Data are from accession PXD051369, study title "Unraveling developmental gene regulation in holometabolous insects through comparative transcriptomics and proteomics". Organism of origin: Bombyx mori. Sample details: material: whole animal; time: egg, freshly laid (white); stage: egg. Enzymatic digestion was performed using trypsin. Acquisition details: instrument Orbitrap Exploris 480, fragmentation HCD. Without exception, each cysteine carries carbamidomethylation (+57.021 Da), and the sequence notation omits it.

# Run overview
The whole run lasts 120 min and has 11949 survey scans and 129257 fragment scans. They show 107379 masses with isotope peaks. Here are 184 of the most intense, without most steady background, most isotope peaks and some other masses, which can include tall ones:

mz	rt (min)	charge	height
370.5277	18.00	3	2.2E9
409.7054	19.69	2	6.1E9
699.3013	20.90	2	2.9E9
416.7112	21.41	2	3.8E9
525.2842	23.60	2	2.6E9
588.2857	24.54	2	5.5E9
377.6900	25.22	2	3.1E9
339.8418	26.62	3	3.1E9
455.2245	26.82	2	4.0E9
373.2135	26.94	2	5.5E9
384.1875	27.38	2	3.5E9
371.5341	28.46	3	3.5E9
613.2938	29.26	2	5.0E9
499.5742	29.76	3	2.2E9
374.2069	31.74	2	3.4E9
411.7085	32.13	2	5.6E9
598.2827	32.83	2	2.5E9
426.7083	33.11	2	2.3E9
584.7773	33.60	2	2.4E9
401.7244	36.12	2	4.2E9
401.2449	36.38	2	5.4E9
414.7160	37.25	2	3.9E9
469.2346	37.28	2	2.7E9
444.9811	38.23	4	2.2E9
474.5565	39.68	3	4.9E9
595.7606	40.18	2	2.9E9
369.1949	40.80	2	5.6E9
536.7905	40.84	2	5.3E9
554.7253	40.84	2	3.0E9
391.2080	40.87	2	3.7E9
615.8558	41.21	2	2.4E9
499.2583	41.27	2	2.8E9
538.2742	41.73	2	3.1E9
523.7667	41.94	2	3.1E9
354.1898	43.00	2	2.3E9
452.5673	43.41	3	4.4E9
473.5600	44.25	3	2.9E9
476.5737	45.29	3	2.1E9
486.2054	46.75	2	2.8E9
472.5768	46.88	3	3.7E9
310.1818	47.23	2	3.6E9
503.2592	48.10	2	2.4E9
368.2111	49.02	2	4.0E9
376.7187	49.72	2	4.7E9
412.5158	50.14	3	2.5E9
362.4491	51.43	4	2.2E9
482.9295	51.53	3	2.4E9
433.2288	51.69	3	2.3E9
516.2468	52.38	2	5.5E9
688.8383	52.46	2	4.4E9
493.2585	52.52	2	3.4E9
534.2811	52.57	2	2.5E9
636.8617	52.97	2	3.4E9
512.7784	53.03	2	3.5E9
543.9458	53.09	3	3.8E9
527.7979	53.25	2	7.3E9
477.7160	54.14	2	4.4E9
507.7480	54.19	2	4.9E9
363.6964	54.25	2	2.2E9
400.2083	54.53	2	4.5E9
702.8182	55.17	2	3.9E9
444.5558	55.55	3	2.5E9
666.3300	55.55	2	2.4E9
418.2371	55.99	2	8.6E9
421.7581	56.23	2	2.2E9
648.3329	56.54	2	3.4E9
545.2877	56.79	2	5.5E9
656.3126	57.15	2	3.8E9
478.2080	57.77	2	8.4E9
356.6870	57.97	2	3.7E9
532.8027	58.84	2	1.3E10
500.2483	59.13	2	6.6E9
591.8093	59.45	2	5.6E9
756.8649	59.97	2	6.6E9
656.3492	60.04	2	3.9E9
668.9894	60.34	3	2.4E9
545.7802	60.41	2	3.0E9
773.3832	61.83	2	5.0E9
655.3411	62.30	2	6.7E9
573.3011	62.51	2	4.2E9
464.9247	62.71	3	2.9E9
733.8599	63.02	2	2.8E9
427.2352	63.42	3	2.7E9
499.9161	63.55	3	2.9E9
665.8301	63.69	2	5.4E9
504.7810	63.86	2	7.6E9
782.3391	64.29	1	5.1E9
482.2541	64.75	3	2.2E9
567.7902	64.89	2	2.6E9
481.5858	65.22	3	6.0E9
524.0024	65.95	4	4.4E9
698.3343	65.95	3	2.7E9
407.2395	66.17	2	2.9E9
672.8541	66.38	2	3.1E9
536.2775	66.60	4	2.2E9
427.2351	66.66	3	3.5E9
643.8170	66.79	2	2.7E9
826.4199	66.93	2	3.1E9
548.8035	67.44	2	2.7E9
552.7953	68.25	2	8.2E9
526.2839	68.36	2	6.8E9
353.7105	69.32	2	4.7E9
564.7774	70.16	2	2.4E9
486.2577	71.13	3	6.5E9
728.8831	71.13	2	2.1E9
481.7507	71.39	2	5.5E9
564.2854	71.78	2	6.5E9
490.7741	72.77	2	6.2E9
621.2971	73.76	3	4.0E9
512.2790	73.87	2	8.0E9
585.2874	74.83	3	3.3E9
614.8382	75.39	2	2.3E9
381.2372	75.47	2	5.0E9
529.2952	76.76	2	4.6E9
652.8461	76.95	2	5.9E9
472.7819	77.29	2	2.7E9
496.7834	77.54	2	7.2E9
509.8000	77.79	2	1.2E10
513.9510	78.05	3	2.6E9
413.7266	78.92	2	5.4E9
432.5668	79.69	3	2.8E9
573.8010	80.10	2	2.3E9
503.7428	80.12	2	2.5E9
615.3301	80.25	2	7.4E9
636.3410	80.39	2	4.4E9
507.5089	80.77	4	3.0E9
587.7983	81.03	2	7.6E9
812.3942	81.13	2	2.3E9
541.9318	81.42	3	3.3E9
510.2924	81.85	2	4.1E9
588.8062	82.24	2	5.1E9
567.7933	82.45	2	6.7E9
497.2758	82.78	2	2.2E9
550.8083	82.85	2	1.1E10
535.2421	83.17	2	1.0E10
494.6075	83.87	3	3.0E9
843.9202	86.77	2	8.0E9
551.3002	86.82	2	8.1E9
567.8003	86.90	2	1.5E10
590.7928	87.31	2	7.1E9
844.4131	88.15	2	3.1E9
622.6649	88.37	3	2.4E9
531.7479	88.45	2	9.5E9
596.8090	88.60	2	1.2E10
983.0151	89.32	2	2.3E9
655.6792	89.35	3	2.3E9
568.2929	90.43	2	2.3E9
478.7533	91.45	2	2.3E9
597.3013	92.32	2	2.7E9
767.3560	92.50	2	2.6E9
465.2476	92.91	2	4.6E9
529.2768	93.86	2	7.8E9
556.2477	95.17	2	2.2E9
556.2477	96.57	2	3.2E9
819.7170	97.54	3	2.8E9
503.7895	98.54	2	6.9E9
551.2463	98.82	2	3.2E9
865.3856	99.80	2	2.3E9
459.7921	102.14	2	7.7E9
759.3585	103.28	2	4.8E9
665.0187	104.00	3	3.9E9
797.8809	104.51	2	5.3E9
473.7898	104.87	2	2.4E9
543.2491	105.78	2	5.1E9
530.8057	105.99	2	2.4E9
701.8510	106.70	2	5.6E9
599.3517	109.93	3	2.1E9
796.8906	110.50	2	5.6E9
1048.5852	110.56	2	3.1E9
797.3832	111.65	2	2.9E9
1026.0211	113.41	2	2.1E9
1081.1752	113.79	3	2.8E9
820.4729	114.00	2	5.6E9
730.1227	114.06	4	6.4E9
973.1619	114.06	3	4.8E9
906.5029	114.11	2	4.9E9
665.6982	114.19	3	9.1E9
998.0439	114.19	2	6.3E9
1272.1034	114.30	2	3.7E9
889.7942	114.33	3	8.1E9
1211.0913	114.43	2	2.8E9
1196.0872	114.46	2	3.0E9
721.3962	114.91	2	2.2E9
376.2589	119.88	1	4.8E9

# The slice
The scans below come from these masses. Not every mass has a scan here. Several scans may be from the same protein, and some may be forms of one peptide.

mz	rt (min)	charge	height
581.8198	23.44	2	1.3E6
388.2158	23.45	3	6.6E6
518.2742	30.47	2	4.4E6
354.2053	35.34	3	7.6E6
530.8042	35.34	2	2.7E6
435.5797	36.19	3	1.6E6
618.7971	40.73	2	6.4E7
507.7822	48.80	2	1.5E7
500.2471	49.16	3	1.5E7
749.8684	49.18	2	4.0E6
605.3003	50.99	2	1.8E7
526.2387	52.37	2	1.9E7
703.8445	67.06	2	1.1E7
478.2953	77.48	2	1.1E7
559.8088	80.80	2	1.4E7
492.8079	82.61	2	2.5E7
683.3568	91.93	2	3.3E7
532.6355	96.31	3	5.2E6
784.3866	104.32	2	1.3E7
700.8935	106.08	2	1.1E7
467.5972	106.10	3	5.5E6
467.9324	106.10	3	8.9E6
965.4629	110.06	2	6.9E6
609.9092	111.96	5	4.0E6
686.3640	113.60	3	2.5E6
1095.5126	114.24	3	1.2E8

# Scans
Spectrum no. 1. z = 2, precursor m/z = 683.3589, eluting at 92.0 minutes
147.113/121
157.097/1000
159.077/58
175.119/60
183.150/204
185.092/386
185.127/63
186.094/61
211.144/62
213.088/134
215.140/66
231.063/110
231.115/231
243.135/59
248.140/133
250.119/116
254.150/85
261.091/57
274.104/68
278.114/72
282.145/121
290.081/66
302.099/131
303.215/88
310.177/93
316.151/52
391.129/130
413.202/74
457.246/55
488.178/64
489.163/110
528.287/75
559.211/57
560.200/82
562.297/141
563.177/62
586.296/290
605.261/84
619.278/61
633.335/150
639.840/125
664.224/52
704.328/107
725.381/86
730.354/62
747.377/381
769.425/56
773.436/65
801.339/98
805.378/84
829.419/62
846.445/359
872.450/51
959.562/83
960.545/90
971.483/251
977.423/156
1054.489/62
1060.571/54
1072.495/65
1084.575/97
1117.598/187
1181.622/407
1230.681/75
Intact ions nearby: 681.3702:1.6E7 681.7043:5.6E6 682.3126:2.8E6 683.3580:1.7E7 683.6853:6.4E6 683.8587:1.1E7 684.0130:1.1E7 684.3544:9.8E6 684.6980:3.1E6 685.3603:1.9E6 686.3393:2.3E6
What each peak is:
ion	m/z
a2+	157.097
y10+	1181.622
b2+	185.092
y8+	971.483
y11++	639.840
y1+	147.113
b3+	282.145
y9+	1084.575
y2+	310.177
a3+	254.150
y4+	528.287
internal PISD	413.202
b2+ isotope	186.094
y6+	769.425
y3+	457.246
internal ISD	316.151
Candidates:
1. SPPISDLQAFYK - 0.99
Source protein: Probable arginine--tRNA ligase, cytoplasmic (101737924, A0A8R1WK71)
Further peaks fit a co-eluting peptide: QFNDALELGTIVNASGDRK, 3+, precursor 683.35. Ions: y2+ 303.215, y5+ 562.297, y6+ 633.335, y7+ 747.377, y8+ 846.445, y10+ 1060.571, y11+ 1117.598, y12+ 1230.681

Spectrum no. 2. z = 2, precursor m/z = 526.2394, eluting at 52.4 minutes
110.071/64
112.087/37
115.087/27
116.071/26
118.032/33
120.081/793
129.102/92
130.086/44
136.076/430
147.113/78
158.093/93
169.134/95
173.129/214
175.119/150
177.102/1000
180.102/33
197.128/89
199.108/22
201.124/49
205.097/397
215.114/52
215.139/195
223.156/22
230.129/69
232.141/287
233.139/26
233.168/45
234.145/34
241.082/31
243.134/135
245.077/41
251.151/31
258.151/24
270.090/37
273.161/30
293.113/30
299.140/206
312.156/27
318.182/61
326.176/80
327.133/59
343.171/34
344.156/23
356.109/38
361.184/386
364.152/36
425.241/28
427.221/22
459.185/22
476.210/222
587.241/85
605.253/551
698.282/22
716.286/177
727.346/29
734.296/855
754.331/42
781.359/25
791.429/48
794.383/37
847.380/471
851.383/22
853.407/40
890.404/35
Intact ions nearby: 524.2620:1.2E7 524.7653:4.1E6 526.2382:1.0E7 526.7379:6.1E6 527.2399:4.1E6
What each peak is:
ion	m/z
a2+	177.102
y6+	734.296
Imm-F	120.081
y5+	605.253
y7+	847.380
b2+	205.097
y3+	361.184
y2+	232.141
y4+	476.210
internal LE-CO	215.139
y6-H2O+	716.286
y1+	175.119
internal LE	243.134
y1-NH3+	158.093
y5-H2O+	587.241
b3+	318.182
y2-NH3+	215.114
internal ED	245.077
Imm-R-NH3	112.087
y3-H2O+	343.171
y3-NH3+	344.156
y4-NH3+	459.185
Candidates:
1. GFLEEDEGR - 0.99
Source protein: Probable arginine--tRNA ligase, cytoplasmic (101737924, A0A8R1WK71)

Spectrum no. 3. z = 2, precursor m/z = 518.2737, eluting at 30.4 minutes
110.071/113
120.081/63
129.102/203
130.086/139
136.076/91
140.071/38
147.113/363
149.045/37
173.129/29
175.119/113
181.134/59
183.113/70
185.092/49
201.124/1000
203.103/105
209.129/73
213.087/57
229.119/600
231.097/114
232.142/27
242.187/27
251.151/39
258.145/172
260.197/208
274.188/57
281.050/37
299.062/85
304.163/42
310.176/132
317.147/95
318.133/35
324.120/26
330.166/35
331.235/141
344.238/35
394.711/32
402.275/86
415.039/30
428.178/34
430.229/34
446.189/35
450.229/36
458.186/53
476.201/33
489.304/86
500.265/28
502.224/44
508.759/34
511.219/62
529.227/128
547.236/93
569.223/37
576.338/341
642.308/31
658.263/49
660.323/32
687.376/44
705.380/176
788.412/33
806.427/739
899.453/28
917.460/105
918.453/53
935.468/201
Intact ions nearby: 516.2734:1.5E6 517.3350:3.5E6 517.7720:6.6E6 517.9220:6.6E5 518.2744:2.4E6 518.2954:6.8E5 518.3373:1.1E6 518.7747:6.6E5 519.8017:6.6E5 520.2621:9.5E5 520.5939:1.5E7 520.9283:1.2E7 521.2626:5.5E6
What each peak is:
ion	m/z
a2+	201.124
y8+	806.427
b2+	229.119
y1+	147.113
y6+	576.338
y2+	260.197
y1-H2O+	129.102
y9+	935.468
y7+	705.380
y3+	331.235
y1-NH3+	130.086
internal ET	231.097
internal ET-CO	203.103
y9-H2O+	917.460
internal SSAA	317.147
y5+	489.304
y4+	402.275
internal ET-H2O	213.087
b3+	330.166
y8-H2O+	788.412
y8-H2O++	394.711
y2-H2O+	242.187
Candidates:
1. VETESSAAIK as its M+1 isotope - 0.99
Source protein: Probable arginine--tRNA ligase, cytoplasmic (101737924, A0A8R1WK71)

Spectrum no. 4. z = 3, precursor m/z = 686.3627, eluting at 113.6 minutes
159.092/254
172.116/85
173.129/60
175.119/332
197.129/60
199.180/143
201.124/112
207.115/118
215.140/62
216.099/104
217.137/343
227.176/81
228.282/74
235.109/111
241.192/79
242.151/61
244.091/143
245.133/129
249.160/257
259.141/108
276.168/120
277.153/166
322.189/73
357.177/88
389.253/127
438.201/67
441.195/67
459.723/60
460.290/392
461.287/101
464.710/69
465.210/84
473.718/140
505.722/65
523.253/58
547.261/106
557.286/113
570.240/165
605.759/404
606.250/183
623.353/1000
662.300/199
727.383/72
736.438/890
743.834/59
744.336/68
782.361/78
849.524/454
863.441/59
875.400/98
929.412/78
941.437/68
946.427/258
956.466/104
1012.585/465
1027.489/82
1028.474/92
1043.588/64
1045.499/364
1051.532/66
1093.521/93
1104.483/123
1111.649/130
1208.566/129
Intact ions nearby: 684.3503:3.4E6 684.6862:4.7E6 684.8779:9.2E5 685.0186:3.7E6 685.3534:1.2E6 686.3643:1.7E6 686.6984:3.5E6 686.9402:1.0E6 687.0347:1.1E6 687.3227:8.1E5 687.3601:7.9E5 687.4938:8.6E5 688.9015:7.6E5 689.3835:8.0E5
What each peak is:
ion	m/z
y5+	623.353
y6+	736.438
y8+	1012.585
y7+	849.524
y4+	460.290
b10+	1045.499
a2+	217.137
y1+	175.119
b9+	946.427
internal YL-CO	249.160
internal YL	277.153
internal LL-CO	199.180
b9++	473.718
y9+	1111.649
b11+	1208.566
b2+	245.133
y3+	389.253
y2+	276.168
internal YA-CO	207.115
internal YA	235.109
y2-NH3+	259.141
internal NT	216.099
b8+	875.400
b10-NH3+	1028.474
b9-NH3++	465.210
b10-H2O+	1027.489
internal LL	227.176
b9-NH3+	929.412
b9-H2O++	464.710
b8++	438.201
internal LT	215.140
internal LT-H2O	197.129
b10++	523.253
Candidates:
1. MLDDKGNTAVYLLYALTR - 0.99
Source protein: Probable arginine--tRNA ligase, cytoplasmic (101737924, A0A8R1WK71)

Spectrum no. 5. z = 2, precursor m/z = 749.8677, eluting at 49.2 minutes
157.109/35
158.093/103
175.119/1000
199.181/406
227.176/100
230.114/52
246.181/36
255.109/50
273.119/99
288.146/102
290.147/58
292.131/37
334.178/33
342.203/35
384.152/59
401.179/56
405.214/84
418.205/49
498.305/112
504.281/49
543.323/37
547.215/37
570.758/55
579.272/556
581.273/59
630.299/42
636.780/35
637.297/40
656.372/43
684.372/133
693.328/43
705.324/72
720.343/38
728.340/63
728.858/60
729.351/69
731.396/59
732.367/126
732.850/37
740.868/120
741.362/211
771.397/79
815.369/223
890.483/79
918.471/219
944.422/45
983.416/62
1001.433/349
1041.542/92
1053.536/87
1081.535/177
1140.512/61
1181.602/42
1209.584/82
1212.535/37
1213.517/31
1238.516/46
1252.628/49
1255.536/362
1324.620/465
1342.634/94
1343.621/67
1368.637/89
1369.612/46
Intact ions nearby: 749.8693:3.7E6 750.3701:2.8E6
What each peak is:
ion	m/z
y1+	175.119
y9++	579.272
b11+	1324.620
a2+	199.181
y10-NH3+	1255.536
y8+	1001.433
y6+	815.369
b8+	918.471
precursor-NH3++	741.362
b9+	1081.535
b6+	684.372
precursor-H2O++	740.868
b4+	498.305
y1-NH3+	158.093
b2+	227.176
y2-NH3+	273.119
a9+	1053.536
b10+	1209.584
b7+	771.397
y5+	728.340
y8-H2O+	983.416
y9-NH3+	1140.512
y4+	581.273
y2+	290.147
y3-NH3+	401.179
y9-NH3++	570.758
y3+	418.205
y7+	944.422
y11++	693.328
a6+	656.372
a10+	1181.602
internal YQ	292.131
b3+	342.203
y1-H2O+	157.109
y10++	636.780
b6-NH3++	334.178
Candidates:
1. IIDRGESFYQDR - 0.99
Source protein: Probable arginine--tRNA ligase, cytoplasmic (101737924, A0A8R1WK71)

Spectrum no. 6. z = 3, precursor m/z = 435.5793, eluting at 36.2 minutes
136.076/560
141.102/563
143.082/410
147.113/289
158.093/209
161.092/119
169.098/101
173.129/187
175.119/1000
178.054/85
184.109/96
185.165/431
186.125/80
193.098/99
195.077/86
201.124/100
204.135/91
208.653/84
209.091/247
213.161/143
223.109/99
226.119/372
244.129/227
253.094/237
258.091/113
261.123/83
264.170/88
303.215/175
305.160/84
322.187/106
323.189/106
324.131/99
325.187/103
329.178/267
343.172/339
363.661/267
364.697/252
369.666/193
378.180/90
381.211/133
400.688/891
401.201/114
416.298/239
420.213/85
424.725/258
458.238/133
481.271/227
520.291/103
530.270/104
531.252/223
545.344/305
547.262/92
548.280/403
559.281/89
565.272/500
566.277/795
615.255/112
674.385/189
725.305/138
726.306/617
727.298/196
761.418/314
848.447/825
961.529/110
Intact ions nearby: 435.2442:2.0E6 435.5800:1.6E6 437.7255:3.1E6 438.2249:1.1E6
What each peak is:
ion	m/z
y1+	175.119
y7+	848.447
b2-H2O+	226.119
y6+	761.418
y4+	545.344
y5-NH3++	329.178
y7++	424.725
y3+	416.298
y8++	481.271
b2+	244.129
y1-NH3+	158.093
y5+	674.385
y2+	303.215
y6++	381.211
y8+	961.529
b3-H2O+	325.187
y4-H2O++	264.170
y3++	208.653
Candidates:
1. DKVLSSEELKR as its M+1 isotope - 0.99
Source protein: Probable arginine--tRNA ligase, cytoplasmic (101737924, A0A8R1WK71)

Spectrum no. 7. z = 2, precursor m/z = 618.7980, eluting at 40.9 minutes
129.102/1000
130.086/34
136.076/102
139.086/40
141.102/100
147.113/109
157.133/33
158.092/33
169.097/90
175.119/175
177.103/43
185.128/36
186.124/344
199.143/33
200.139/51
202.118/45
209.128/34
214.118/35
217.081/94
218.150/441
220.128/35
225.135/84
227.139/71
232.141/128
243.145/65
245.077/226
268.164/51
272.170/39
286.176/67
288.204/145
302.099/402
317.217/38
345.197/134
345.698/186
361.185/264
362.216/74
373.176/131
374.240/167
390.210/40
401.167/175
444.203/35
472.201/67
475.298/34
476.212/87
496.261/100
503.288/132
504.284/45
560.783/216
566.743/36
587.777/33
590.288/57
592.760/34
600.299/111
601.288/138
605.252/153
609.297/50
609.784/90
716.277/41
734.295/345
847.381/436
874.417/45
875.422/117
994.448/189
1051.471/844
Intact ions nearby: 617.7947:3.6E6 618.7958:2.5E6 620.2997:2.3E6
Compared with scan 2, the neutral mass is about 185.12 Da heavier. Shared peaks include that scan's y1+, y2+, y3+, y4+, y5+, y6+ and y7+. Shifted by that mass: scan 2's b2+ to 390.210 (b4+ here).
What each peak is:
ion	m/z
y9+	1051.471
y7+	847.381
internal DEG	302.099
y6+	734.295
b2+	186.124
y3+	361.185
internal ED	245.077
y8+	994.448
y1+	175.119
y5+	605.252
y2+	232.141
internal ED-CO	217.081
b2-NH3+	169.097
y4+	476.212
b3-H2O+	225.135
a4+	362.216
b3+	243.145
y10++	590.288
y6-H2O+	716.277
b4+	390.210
y1-NH3+	158.092
Candidates:
1. GKGFLEEDEGR - 0.99
Source protein: Probable arginine--tRNA ligase, cytoplasmic (101737924, A0A8R1WK71)

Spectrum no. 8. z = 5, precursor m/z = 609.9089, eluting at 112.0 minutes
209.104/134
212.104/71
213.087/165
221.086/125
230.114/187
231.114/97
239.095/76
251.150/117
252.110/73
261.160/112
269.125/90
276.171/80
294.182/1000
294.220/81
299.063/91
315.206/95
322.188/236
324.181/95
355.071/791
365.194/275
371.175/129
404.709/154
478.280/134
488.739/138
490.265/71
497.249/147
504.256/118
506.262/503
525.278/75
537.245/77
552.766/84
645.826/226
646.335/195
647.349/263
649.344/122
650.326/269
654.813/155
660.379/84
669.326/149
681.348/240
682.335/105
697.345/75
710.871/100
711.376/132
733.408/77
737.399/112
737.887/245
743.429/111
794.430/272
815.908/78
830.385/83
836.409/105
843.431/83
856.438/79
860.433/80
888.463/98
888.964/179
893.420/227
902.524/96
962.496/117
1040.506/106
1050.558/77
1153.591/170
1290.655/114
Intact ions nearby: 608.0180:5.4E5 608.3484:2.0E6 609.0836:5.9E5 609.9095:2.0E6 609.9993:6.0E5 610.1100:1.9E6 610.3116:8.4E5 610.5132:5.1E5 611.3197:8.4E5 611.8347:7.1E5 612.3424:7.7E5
What each peak is:
ion	m/z
y2+	294.182
y4+	506.262
b3+	365.194
y13++	794.430
b6+	650.326
y12++	737.887
y11++	681.348
internal IAH	322.188
b8+	893.420
y10++	645.826
internal TQ	230.114
y15++ isotope	888.964
y9+	1153.591
internal PD	213.087
b12-H2O++	654.813
y5+	669.326
b9-H2O++	488.739
internal AH	209.104
b4+	478.280
internal HL	251.150
y10+	1290.655
y8+	1040.506
b7+	836.409
y15++	888.463
b10-H2O++	552.766
y2-H2O+	276.171
internal NH	252.110
internal TQ-H2O	212.104
Candidates:
1. LNHLGDWGTQFGMLIAHLQDKYPDFK as its M+1 isotope - 0.99
Source protein: Probable arginine--tRNA ligase, cytoplasmic (101737924, A0A8R1WK71)

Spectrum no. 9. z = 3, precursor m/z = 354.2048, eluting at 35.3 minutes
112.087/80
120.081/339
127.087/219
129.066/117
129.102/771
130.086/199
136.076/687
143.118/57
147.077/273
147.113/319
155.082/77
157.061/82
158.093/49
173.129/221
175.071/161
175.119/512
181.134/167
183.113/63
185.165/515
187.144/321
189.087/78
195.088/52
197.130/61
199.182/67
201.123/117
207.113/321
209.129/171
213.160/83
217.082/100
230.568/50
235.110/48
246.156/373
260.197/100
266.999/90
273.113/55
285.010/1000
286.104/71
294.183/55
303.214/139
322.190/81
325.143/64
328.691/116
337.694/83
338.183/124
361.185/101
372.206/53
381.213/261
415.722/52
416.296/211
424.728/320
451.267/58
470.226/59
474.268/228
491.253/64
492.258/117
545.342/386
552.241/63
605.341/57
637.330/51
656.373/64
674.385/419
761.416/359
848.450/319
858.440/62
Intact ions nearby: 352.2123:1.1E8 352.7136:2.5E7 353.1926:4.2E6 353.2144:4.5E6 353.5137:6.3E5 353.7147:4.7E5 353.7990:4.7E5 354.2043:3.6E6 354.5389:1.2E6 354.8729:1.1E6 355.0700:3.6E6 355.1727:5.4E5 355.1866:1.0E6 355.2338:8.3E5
What each peak is:
ion	m/z
a2+	185.165
y1+	175.119
y5+	674.385
y4+	545.342
y6+	761.416
y7++	424.728
y7+	848.450
y6++	381.213
y3+	416.296
y2+	303.214
y5-H2O++	328.691
y5++	337.694
b2+	213.160
Imm-R-NH3	112.087
y5-H2O+	656.373
y6-H2O++	372.206
y7-H2O++	415.722
y1-NH3+	158.093
Candidates:
1. VLSSEELKR - 0.99
Source protein: Probable arginine--tRNA ligase, cytoplasmic (101737924, A0A8R1WK71)

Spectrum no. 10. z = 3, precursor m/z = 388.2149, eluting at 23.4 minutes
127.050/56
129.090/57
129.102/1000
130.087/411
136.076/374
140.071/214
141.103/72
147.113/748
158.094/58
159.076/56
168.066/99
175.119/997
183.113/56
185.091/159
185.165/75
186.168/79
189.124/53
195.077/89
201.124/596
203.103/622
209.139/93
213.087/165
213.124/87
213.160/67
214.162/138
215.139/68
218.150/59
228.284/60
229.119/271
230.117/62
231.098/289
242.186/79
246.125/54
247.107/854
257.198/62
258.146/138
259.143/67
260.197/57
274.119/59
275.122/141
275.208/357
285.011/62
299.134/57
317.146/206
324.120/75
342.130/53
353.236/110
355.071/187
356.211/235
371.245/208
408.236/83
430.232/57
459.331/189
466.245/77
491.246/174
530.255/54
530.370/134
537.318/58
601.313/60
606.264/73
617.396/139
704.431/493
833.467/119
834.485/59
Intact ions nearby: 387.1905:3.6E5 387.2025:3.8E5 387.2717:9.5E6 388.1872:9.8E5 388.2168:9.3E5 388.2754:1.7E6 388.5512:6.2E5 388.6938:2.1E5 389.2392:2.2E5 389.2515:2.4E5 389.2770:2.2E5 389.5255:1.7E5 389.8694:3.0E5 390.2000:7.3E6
What each peak is:
ion	m/z
y1-H2O+	129.102
y1+	147.113
a2+	201.124
y7+	704.431
y1-NH3+	130.087
y2+	275.208
b2+	229.119
internal SSAA	317.146
y4+	459.331
y6+	617.396
y5+	530.370
y8+	833.467
y8-H2O++	408.236
y2-H2O+	257.198
Candidates:
1. VETESSAAIKK - 0.99
Source protein: Probable arginine--tRNA ligase, cytoplasmic (101737924, A0A8R1WK71)

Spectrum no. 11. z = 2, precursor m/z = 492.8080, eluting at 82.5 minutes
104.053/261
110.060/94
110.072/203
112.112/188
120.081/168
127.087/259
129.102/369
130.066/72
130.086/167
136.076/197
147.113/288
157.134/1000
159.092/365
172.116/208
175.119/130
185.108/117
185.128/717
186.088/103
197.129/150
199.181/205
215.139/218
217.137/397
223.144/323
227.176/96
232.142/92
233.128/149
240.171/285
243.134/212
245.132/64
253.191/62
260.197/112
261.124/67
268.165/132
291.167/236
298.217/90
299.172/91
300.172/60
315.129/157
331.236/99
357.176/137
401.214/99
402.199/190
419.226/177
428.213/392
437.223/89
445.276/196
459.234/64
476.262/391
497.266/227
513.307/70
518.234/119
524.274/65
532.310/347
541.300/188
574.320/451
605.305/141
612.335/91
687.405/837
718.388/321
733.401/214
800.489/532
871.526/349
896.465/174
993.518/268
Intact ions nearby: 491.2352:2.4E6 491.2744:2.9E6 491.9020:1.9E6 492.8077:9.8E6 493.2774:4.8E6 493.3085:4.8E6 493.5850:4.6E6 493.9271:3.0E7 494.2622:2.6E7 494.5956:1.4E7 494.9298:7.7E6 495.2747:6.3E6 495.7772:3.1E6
What each peak is:
ion	m/z
a2+	157.134
y6+	687.405
b2+	185.128
y7+	800.489
y5+	574.320
internal LENA	428.213
y1-H2O+	129.102
y8+	871.526
y4++	223.144
y1+	147.113
y4+	445.276
y1-NH3+	130.086
internal ENA	315.129
internal LEN	357.176
y2+	260.197
y3+	331.236
internal NAI	299.172
Candidates:
1. LAILENAIK - 0.99
Source protein: Probable arginine--tRNA ligase, cytoplasmic (101737924, A0A8R1WK71)

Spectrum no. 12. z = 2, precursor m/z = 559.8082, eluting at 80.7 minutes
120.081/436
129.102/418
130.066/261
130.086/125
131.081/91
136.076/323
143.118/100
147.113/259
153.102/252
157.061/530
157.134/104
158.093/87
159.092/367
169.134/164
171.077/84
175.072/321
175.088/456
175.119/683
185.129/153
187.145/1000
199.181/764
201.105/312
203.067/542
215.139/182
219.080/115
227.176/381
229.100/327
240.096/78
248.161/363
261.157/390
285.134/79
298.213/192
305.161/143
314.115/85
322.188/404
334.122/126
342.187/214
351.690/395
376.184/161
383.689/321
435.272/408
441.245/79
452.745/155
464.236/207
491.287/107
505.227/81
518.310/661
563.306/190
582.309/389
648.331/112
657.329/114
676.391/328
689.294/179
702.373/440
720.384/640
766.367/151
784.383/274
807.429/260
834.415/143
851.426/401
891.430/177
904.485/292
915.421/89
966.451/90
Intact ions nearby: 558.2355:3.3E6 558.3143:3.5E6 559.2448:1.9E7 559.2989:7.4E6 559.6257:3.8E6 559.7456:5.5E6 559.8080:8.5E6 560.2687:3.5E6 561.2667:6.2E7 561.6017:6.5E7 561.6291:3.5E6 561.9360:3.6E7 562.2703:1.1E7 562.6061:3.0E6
What each peak is:
ion	m/z
a2+	187.145
y1-H2O+	129.102
y2+	248.161
y6+	676.391
y8+	904.485
y7+	807.429
y1+	147.113
y4+	464.236
y5+	563.306
b2+	215.139
y8++	452.745
y1-NH3+	130.086
Candidates:
1. TLPMLVTDTK - 0.99
Source protein: Probable arginine--tRNA ligase, cytoplasmic (101737924, A0A8R1WK71)

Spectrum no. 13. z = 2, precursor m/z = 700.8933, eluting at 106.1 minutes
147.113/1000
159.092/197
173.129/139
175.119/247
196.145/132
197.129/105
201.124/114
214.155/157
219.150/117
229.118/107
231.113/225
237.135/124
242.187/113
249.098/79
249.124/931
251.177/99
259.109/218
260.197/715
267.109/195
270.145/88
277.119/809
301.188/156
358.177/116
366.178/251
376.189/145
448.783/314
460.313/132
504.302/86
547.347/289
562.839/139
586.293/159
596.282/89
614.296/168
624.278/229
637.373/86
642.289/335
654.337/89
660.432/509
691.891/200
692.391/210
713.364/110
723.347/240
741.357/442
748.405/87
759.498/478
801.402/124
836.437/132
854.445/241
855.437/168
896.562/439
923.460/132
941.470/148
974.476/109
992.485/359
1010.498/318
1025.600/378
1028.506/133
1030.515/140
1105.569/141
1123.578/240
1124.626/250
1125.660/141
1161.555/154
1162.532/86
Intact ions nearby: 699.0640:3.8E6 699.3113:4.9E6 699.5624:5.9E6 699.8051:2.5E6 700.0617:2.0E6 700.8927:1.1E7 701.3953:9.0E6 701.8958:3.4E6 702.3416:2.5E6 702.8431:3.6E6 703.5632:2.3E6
What each peak is:
ion	m/z
y1+	147.113
a2+	249.124
b2+	277.119
y2+	260.197
y6+	660.432
y7+	759.498
b6+	741.357
y8+	896.562
y9+	1025.600
b5+	642.289
b9-H2O+	1010.498
y8++	448.783
y5+	547.347
internal VEH	366.178
b7+	854.445
b6-H2O+	723.347
b10-H2O+	1123.578
b5-H2O+	624.278
b2-H2O+	259.109
precursor-H2O++ isotope	692.391
precursor-H2O++	691.891
internal EH	267.109
a5+	614.296
b8+	941.470
b3+	376.189
internal LS-CO	173.129
y10++	562.839
b9+	1028.506
y4+	460.313
b7-H2O+	836.437
b8-H2O+	923.460
internal HV	237.135
b3-H2O+	358.177
internal LS	201.124
y2-H2O+	242.187
a6+	713.364
internal VE	229.118
y9-H2O++	504.302
internal EH-H2O	249.098
Candidates:
1. EFVEHVLSSILK - 0.99
Source protein: Probable arginine--tRNA ligase, cytoplasmic (101737924, A0A8R1WK71)
Further peaks fit a co-eluting peptide: QIMTQFFNFAR, 2+, precursor 701.85. Ions: y1+ 175.119, y5+ 654.337, y6+ 801.402, y8+ 1030.515, y9+ 1161.555

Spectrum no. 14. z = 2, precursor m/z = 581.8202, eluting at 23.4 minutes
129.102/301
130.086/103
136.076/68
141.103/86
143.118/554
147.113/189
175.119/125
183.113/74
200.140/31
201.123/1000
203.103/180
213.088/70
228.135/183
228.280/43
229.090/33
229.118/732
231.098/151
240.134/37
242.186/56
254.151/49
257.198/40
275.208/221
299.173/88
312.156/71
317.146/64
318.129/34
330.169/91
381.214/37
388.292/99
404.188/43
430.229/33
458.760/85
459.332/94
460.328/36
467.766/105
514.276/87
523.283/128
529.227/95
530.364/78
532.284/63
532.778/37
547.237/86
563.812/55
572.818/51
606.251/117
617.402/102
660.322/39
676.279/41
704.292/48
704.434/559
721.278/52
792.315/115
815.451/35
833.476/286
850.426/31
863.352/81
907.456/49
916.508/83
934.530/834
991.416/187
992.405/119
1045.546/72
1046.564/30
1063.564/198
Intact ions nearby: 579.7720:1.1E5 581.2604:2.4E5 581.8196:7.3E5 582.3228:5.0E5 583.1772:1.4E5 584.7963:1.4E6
The same neutral mass as scan 10, at another charge and at about the same time. Recurring here: that scan's b2+, y1+, y2+, y4+, y5+, y6+, y7+ and y8+.
What each peak is:
ion	m/z
a2+	201.123
y9+	934.530
b2+	229.118
y7+	704.434
y1-H2O+	129.102
y8+	833.476
y2+	275.208
y10+	1063.564
y1+	147.113
internal ET-CO	203.103
internal ET	231.098
y10-H2O++	523.283
y9++	467.766
y1-NH3+	130.086
y6+	617.402
y3+	388.292
y4+	459.332
b3+	330.169
y9-H2O++	458.760
y9-H2O+	916.508
y5+	530.364
y10-H2O+	1045.546
b3-H2O+	312.156
internal ET-H2O	213.088
internal SSAA	317.146
y10++	532.284
internal IK	242.186
precursor-H2O++	572.818
y2-H2O+	257.198
y8-H2O+	815.451
internal TES	318.129
Candidates:
1. VETESSAAIKK - 0.99
Source protein: Probable arginine--tRNA ligase, cytoplasmic (101737924, A0A8R1WK71)

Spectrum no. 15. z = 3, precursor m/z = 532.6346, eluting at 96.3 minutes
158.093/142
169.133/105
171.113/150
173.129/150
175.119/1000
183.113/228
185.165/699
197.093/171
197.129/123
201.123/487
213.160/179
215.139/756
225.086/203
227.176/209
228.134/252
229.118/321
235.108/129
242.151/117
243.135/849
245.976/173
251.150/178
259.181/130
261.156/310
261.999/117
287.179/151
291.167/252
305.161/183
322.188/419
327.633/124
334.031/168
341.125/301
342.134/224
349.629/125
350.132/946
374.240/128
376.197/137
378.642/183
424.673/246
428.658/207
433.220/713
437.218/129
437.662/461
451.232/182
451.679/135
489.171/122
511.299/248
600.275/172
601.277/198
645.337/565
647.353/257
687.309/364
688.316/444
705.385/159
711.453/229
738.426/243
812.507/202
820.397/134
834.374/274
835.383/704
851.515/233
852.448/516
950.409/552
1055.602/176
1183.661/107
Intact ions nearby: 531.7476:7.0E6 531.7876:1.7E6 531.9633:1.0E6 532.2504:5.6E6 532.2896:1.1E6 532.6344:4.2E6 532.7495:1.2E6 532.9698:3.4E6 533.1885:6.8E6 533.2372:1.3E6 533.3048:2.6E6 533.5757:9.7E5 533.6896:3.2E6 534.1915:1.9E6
What each peak is:
ion	m/z
b2+	243.135
a2+	215.139
y2+	261.156
y4+	511.299
y6+	738.426
y7+	851.515
y9+	1055.602
y3+	374.240
y11+	1183.661
Candidates:
1. IEVAGAGFLNIHLNK - 0.99
Source protein: Probable arginine--tRNA ligase, cytoplasmic (101737924, A0A8R1WK71)
Further peaks fit a co-eluting peptide: IDFSYFDR, 2+, precursor 531.75. Ions: y1+ 175.119, b2+ 229.118, y3+ 437.218, y4+ 600.275, y5+ 687.309, y6+ 834.374

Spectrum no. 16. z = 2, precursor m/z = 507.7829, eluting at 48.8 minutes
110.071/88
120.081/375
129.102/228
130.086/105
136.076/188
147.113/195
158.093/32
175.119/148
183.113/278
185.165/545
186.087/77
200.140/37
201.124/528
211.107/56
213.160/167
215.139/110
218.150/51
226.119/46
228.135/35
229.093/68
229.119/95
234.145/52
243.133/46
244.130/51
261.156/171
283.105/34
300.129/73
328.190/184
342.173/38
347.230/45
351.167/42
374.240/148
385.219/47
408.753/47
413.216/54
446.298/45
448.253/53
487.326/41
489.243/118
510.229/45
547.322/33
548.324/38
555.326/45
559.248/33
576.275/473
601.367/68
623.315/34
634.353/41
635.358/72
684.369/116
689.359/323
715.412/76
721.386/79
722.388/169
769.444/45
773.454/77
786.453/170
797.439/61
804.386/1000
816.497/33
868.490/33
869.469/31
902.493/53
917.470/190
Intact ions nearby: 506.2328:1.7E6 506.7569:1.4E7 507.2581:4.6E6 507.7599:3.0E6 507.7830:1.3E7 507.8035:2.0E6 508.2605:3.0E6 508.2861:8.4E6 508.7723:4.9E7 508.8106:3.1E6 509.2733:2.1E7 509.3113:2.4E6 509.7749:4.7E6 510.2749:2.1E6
What each peak is:
ion	m/z
a2+	201.124
y1-H2O+	129.102
y1+	147.113
y2+	261.156
y7+	786.453
y3+	374.240
y1-NH3+	130.086
b2+	229.119
y6+	715.412
internal ANN	300.129
y5+	601.367
b2-H2O+	211.107
internal ANNI	413.216
y2-NH3+	244.130
y7-NH3++	385.219
b5-H2O+	510.229
y4+	487.326
b6-H2O+	623.315
y8-NH3+	868.490
Candidates:
1. EVANNILNK - 0.99
Source protein: Probable arginine--tRNA ligase, cytoplasmic (101737924, A0A8R1WK71)
Further peaks fit a co-eluting peptide: LENNVVLSK, 2+, precursor 508.30. Ions: y2+ 234.145, b2+ 243.133, y3+ 347.230, y4+ 446.298, y7+ 773.454, b8+ 869.469, y8+ 902.493

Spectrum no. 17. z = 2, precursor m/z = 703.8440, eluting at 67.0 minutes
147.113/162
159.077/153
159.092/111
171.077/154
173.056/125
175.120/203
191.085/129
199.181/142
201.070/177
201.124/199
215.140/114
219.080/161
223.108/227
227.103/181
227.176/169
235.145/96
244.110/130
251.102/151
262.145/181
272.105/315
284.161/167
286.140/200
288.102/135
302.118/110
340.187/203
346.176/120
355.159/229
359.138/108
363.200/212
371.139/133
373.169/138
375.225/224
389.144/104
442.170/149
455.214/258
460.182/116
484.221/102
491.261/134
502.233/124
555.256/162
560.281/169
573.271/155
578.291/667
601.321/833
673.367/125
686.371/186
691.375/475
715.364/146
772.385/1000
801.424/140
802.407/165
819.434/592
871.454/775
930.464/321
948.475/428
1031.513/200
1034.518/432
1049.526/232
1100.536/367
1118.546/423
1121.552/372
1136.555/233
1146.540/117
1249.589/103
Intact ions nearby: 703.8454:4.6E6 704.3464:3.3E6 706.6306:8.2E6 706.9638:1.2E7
What each peak is:
ion	m/z
y7+	772.385
y5+	601.321
y8+	871.454
y9+	1034.518
y10+	1121.552
internal PELD	455.214
b4-H2O+	355.159
y3+	375.225
internal PEL	340.187
b3+	286.140
y1+	147.113
y6+	715.364
b4+	373.169
b2+	173.056
Candidates:
1. GDLSYVGNPELDK - 0.99
Source protein: Probable arginine--tRNA ligase, cytoplasmic (101737924, A0A8R1WK71)

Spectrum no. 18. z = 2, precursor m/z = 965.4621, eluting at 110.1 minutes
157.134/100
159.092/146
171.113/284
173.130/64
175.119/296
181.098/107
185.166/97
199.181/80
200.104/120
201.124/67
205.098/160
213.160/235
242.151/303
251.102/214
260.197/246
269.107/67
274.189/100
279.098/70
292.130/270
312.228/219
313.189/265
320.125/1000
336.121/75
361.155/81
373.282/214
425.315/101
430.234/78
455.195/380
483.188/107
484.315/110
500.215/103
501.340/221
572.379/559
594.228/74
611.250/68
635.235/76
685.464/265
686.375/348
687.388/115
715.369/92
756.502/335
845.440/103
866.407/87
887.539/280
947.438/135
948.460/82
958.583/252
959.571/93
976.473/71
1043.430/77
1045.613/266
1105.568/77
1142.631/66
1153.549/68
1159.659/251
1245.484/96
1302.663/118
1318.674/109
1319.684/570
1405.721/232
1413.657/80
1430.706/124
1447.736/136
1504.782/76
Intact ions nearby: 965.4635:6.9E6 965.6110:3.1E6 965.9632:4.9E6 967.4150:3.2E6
What each peak is:
ion	m/z
b3+	320.125
y12+	1319.684
y5+	572.379
a4+	455.195
y7+	756.502
internal QL	242.151
y8+	887.539
a3+	292.130
y10+	1045.613
internal IAQ	313.189
y6+	685.464
y9+	958.583
y11+	1159.659
y2+	260.197
y4+	501.340
y3+	373.282
internal DY-CO	251.102
b2+	205.098
y13+	1447.736
y13-NH3+	1430.706
internal AQ	200.104
y12-NH3+	1302.663
y4-NH3+	484.315
b4+	483.188
b11+	1245.484
y13-H2O++	715.369
internal SAMA	361.155
internal GDY	336.121
b5-NH3+	594.228
internal DY	279.098
b5+	611.250
y11-NH3+	1142.631
Candidates:
1. FGDYQCNSAMAIAQLLK - 0.99
Source protein: Probable arginine--tRNA ligase, cytoplasmic (101737924, A0A8R1WK71)

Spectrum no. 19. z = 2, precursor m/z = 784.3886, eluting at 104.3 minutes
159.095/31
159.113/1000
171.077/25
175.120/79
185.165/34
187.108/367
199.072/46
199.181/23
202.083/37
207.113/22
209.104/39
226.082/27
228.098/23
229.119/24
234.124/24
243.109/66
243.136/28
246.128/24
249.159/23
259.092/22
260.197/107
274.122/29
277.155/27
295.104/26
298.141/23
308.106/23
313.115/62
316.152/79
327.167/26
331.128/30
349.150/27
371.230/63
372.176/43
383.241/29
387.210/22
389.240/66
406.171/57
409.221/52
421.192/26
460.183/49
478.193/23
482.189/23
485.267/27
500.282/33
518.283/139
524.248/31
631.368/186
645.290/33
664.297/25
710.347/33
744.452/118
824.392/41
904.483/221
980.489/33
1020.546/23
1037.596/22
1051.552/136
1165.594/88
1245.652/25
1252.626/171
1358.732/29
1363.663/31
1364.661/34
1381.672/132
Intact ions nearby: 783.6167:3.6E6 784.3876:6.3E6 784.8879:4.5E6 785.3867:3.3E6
What each peak is:
ion	m/z
a2+	159.113
b2+	187.108
y7+	904.483
y5+	631.368
y10+	1252.626
y4+	518.283
y8+	1051.552
y11+	1381.672
y6+	744.452
y2+	260.197
y9+	1165.594
b3+	316.152
y3+	389.240
y3-H2O+	371.230
internal ESN-H2O	313.115
internal LEE	372.176
internal SN	202.083
y11-H2O+ isotope	1364.661
y11-H2O+	1363.663
internal ESN	331.128
internal CI	274.122
internal LE	243.136
internal SNF	349.150
internal FCI	421.192
b6+	664.297
internal CI-CO	246.128
internal VE	229.119
b3-H2O+	298.141
internal ESNF	478.193
internal FC	308.106
internal CIL	387.210
internal EE	259.092
Candidates:
1. SVESNFCILEELK - 0.99
Source protein: Probable arginine--tRNA ligase, cytoplasmic (101737924, A0A8R1WK71)

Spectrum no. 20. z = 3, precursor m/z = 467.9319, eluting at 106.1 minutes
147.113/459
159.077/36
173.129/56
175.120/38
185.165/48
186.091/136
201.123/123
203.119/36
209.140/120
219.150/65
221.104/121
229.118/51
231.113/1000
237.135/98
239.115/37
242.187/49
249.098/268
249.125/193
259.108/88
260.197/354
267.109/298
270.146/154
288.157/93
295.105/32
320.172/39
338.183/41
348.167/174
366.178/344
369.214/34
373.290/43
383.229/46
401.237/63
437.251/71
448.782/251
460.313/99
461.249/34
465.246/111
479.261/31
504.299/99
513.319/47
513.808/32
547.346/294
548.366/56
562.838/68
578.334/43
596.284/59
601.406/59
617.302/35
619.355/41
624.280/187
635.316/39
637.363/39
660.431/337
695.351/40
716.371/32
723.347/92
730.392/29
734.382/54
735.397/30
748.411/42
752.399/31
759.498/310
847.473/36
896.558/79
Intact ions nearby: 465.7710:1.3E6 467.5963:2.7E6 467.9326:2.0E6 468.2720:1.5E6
What each peak is:
ion	m/z
y1+	147.113
y2+	260.197
internal VEH	366.178
y6+	660.431
y7+	759.498
y5+	547.346
y8++	448.782
a2+	249.125
b5-H2O+	624.280
internal VEH-H2O	348.167
internal LSS-H2O	270.146
internal VEHV	465.246
y9-H2O++	504.299
y4+	460.313
internal LSS	288.157
b6-H2O+	723.347
b2-H2O+	259.108
y8+	896.558
internal HVLS	437.251
y10++	562.838
internal LSSI	401.237
y2-H2O+	242.187
internal EHVL	479.261
Candidates:
1. EFVEHVLSSILK as its M+1 isotope - 0.99
Source protein: Probable arginine--tRNA ligase, cytoplasmic (101737924, A0A8R1WK71)

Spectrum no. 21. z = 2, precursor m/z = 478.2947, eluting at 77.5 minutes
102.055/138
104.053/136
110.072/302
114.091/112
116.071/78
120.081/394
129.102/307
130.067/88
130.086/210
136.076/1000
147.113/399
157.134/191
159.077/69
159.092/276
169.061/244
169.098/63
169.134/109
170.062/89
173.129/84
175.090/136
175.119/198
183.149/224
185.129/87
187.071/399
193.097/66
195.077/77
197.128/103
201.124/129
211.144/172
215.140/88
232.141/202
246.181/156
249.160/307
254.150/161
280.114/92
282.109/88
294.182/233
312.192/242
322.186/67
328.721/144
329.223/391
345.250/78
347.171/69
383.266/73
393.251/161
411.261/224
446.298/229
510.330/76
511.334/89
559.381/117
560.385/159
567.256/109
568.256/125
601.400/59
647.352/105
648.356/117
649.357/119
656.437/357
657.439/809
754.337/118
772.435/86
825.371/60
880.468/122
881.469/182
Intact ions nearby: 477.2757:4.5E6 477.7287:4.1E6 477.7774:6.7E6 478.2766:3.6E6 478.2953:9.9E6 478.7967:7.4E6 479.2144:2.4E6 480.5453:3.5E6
What each peak is:
ion	m/z
b2+	187.071
y1+	147.113
y6+	656.437
y1-H2O+	129.102
b2-H2O+	169.061
internal PLT	312.192
internal PLT-H2O	294.182
y4+	446.298
internal PLTV	411.261
y1-NH3+	130.086
y2+	246.181
y6++	328.721
a1+	102.055
y5+	559.381
y4-NH3++	215.140
y3+	345.250
internal PLTVV	510.330
a2+	159.077
Candidates:
1. EGIPLTVVK - 0.99
Source protein: Probable arginine--tRNA ligase, cytoplasmic (101737924, A0A8R1WK71)

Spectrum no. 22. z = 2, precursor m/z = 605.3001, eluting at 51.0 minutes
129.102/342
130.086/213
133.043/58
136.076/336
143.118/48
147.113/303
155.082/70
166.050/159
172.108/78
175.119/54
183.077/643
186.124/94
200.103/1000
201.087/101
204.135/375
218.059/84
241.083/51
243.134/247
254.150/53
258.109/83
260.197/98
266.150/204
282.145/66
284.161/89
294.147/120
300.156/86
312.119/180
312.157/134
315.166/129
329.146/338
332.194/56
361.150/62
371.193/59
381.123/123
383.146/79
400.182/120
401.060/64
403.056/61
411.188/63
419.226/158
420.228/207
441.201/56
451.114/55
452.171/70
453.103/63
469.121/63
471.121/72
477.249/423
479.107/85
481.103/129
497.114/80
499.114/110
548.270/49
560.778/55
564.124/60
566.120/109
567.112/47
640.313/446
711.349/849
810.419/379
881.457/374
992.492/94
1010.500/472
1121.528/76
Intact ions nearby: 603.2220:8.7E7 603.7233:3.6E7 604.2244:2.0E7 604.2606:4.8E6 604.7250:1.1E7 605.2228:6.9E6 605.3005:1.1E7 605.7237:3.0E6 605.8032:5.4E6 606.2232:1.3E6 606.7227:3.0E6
What each peak is:
ion	m/z
b2+	200.103
y6+	711.349
b2-NH3+	183.077
y9+	1010.500
y5+	640.313
y4+	477.249
y7+	810.419
y8+	881.457
y1-H2O+	129.102
b3+	329.146
Imm-Y	136.076
y1+	147.113
y1-NH3+	130.086
y3+	420.228
b3-NH3+	312.119
internal YGC	381.123
b4+	400.182
internal EA	201.087
y2+	260.197
y9-H2O+	992.492
internal EAV	300.156
internal GC	218.059
internal QE	258.109
a2+	172.108
y10-NH3+	1121.528
internal EAV-H2O	282.145
internal EAVA	371.193
Imm-C(cam)	133.043
y10-H2O++	560.778
Candidates:
1. AQEAVAYGCIK - 0.99
Source protein: Probable arginine--tRNA ligase, cytoplasmic (101737924, A0A8R1WK71)

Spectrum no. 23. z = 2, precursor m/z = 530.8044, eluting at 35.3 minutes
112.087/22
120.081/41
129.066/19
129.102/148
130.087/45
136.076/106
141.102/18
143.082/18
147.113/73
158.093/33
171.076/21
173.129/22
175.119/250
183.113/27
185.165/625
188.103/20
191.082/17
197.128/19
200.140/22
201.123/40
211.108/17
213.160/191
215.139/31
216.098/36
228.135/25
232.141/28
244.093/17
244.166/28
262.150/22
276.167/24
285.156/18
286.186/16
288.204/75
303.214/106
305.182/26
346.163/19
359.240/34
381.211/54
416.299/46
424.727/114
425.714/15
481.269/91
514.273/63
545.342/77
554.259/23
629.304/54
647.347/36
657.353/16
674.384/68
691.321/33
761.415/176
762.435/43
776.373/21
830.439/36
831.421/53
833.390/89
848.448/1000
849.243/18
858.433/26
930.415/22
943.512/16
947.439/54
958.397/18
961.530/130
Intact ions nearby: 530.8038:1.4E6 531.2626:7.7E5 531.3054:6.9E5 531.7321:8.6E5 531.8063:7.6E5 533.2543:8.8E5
The same neutral mass as scan 9, in a different charge state and at about the same time. Recurring here: that scan's y2+, y3+, y4+, y5+, y6+, y6++, y7+ and y7++.
What each peak is:
ion	m/z
y7+	848.448
a2+	185.165
y1+	175.119
b2+	213.160
y6+	761.415
y8+	961.530
y7++	424.727
y2+	303.214
y8++	481.269
y4+	545.342
y5+	674.384
y6++	381.211
y7-NH3+	831.421
y3+	416.299
internal LS	201.123
y7-H2O+	830.439
y1-NH3+	158.093
internal LS-H2O	183.113
internal LS-CO	173.129
Imm-R-NH3	112.087
y5-NH3+	657.353
y2-NH3+	286.186
Candidates:
1. VLSSEELKR - 0.99
Source protein: Probable arginine--tRNA ligase, cytoplasmic (101737924, A0A8R1WK71)
Further peaks fit a co-eluting peptide: INGFDTHTR, 2+, precursor 530.76. Ions: b2+ 228.135, y2+ 276.167, b3+ 285.156, y4+ 514.273, y5+ 629.304, y6+ 776.373, y7+ 833.390, y8+ 947.439

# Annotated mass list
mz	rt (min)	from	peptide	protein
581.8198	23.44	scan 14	VETESSAAIKK	Probable arginine--tRNA ligase, cytoplasmic (A0A8R1WK71)
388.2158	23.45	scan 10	VETESSAAIKK	Probable arginine--tRNA ligase, cytoplasmic (A0A8R1WK71)
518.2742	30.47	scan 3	VETESSAAIK as its M+1 isotope	Probable arginine--tRNA ligase, cytoplasmic (A0A8R1WK71)
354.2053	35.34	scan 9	VLSSEELKR	Probable arginine--tRNA ligase, cytoplasmic (A0A8R1WK71)
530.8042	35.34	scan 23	VLSSEELKR	Probable arginine--tRNA ligase, cytoplasmic (A0A8R1WK71)
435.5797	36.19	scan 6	DKVLSSEELKR as its M+1 isotope	Probable arginine--tRNA ligase, cytoplasmic (A0A8R1WK71)
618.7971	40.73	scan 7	GKGFLEEDEGR	Probable arginine--tRNA ligase, cytoplasmic (A0A8R1WK71)
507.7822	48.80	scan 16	EVANNILNK	Probable arginine--tRNA ligase, cytoplasmic (A0A8R1WK71)
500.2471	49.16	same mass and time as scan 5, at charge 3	IIDRGESFYQDR	Probable arginine--tRNA ligase, cytoplasmic (A0A8R1WK71)
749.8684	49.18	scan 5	IIDRGESFYQDR	Probable arginine--tRNA ligase, cytoplasmic (A0A8R1WK71)
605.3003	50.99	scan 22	AQEAVAYGCIK	Probable arginine--tRNA ligase, cytoplasmic (A0A8R1WK71)
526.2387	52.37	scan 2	GFLEEDEGR	Probable arginine--tRNA ligase, cytoplasmic (A0A8R1WK71)
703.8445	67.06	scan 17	GDLSYVGNPELDK	Probable arginine--tRNA ligase, cytoplasmic (A0A8R1WK71)
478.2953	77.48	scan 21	EGIPLTVVK	Probable arginine--tRNA ligase, cytoplasmic (A0A8R1WK71)
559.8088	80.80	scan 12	TLPMLVTDTK	Probable arginine--tRNA ligase, cytoplasmic (A0A8R1WK71)
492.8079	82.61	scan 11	LAILENAIK	Probable arginine--tRNA ligase, cytoplasmic (A0A8R1WK71)
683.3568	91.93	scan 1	SPPISDLQAFYK	Probable arginine--tRNA ligase, cytoplasmic (A0A8R1WK71)
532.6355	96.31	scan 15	IEVAGAGFLNIHLNK	Probable arginine--tRNA ligase, cytoplasmic (A0A8R1WK71)
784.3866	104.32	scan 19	SVESNFCILEELK	Probable arginine--tRNA ligase, cytoplasmic (A0A8R1WK71)
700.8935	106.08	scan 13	EFVEHVLSSILK	Probable arginine--tRNA ligase, cytoplasmic (A0A8R1WK71)
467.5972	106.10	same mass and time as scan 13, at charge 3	EFVEHVLSSILK	Probable arginine--tRNA ligase, cytoplasmic (A0A8R1WK71)
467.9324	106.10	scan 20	EFVEHVLSSILK as its M+1 isotope	Probable arginine--tRNA ligase, cytoplasmic (A0A8R1WK71)
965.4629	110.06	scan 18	FGDYQCNSAMAIAQLLK	Probable arginine--tRNA ligase, cytoplasmic (A0A8R1WK71)
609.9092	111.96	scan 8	LNHLGDWGTQFGMLIAHLQDKYPDFK as its M+1 isotope	Probable arginine--tRNA ligase, cytoplasmic (A0A8R1WK71)
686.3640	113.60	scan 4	MLDDKGNTAVYLLYALTR	Probable arginine--tRNA ligase, cytoplasmic (A0A8R1WK71)
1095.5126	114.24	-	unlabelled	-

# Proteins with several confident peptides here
- Scans 1, 2, 3, 4, 5, 6, 7, 8, 9, 10, 11, 12, 13, 14, 15, 16, 17, 18, 19, 20, 21, 22 and 23: 20 peptides of Probable arginine--tRNA ligase, cytoplasmic (101737924, A0A8R1WK71). These scans cover residues 33-45, 57-76, 82-104, 134-150, 160-168, 178-204, 258-283, 286-297, 353-364, 374-384, 394-402, 507-528 and 547-564 of its 683 residues.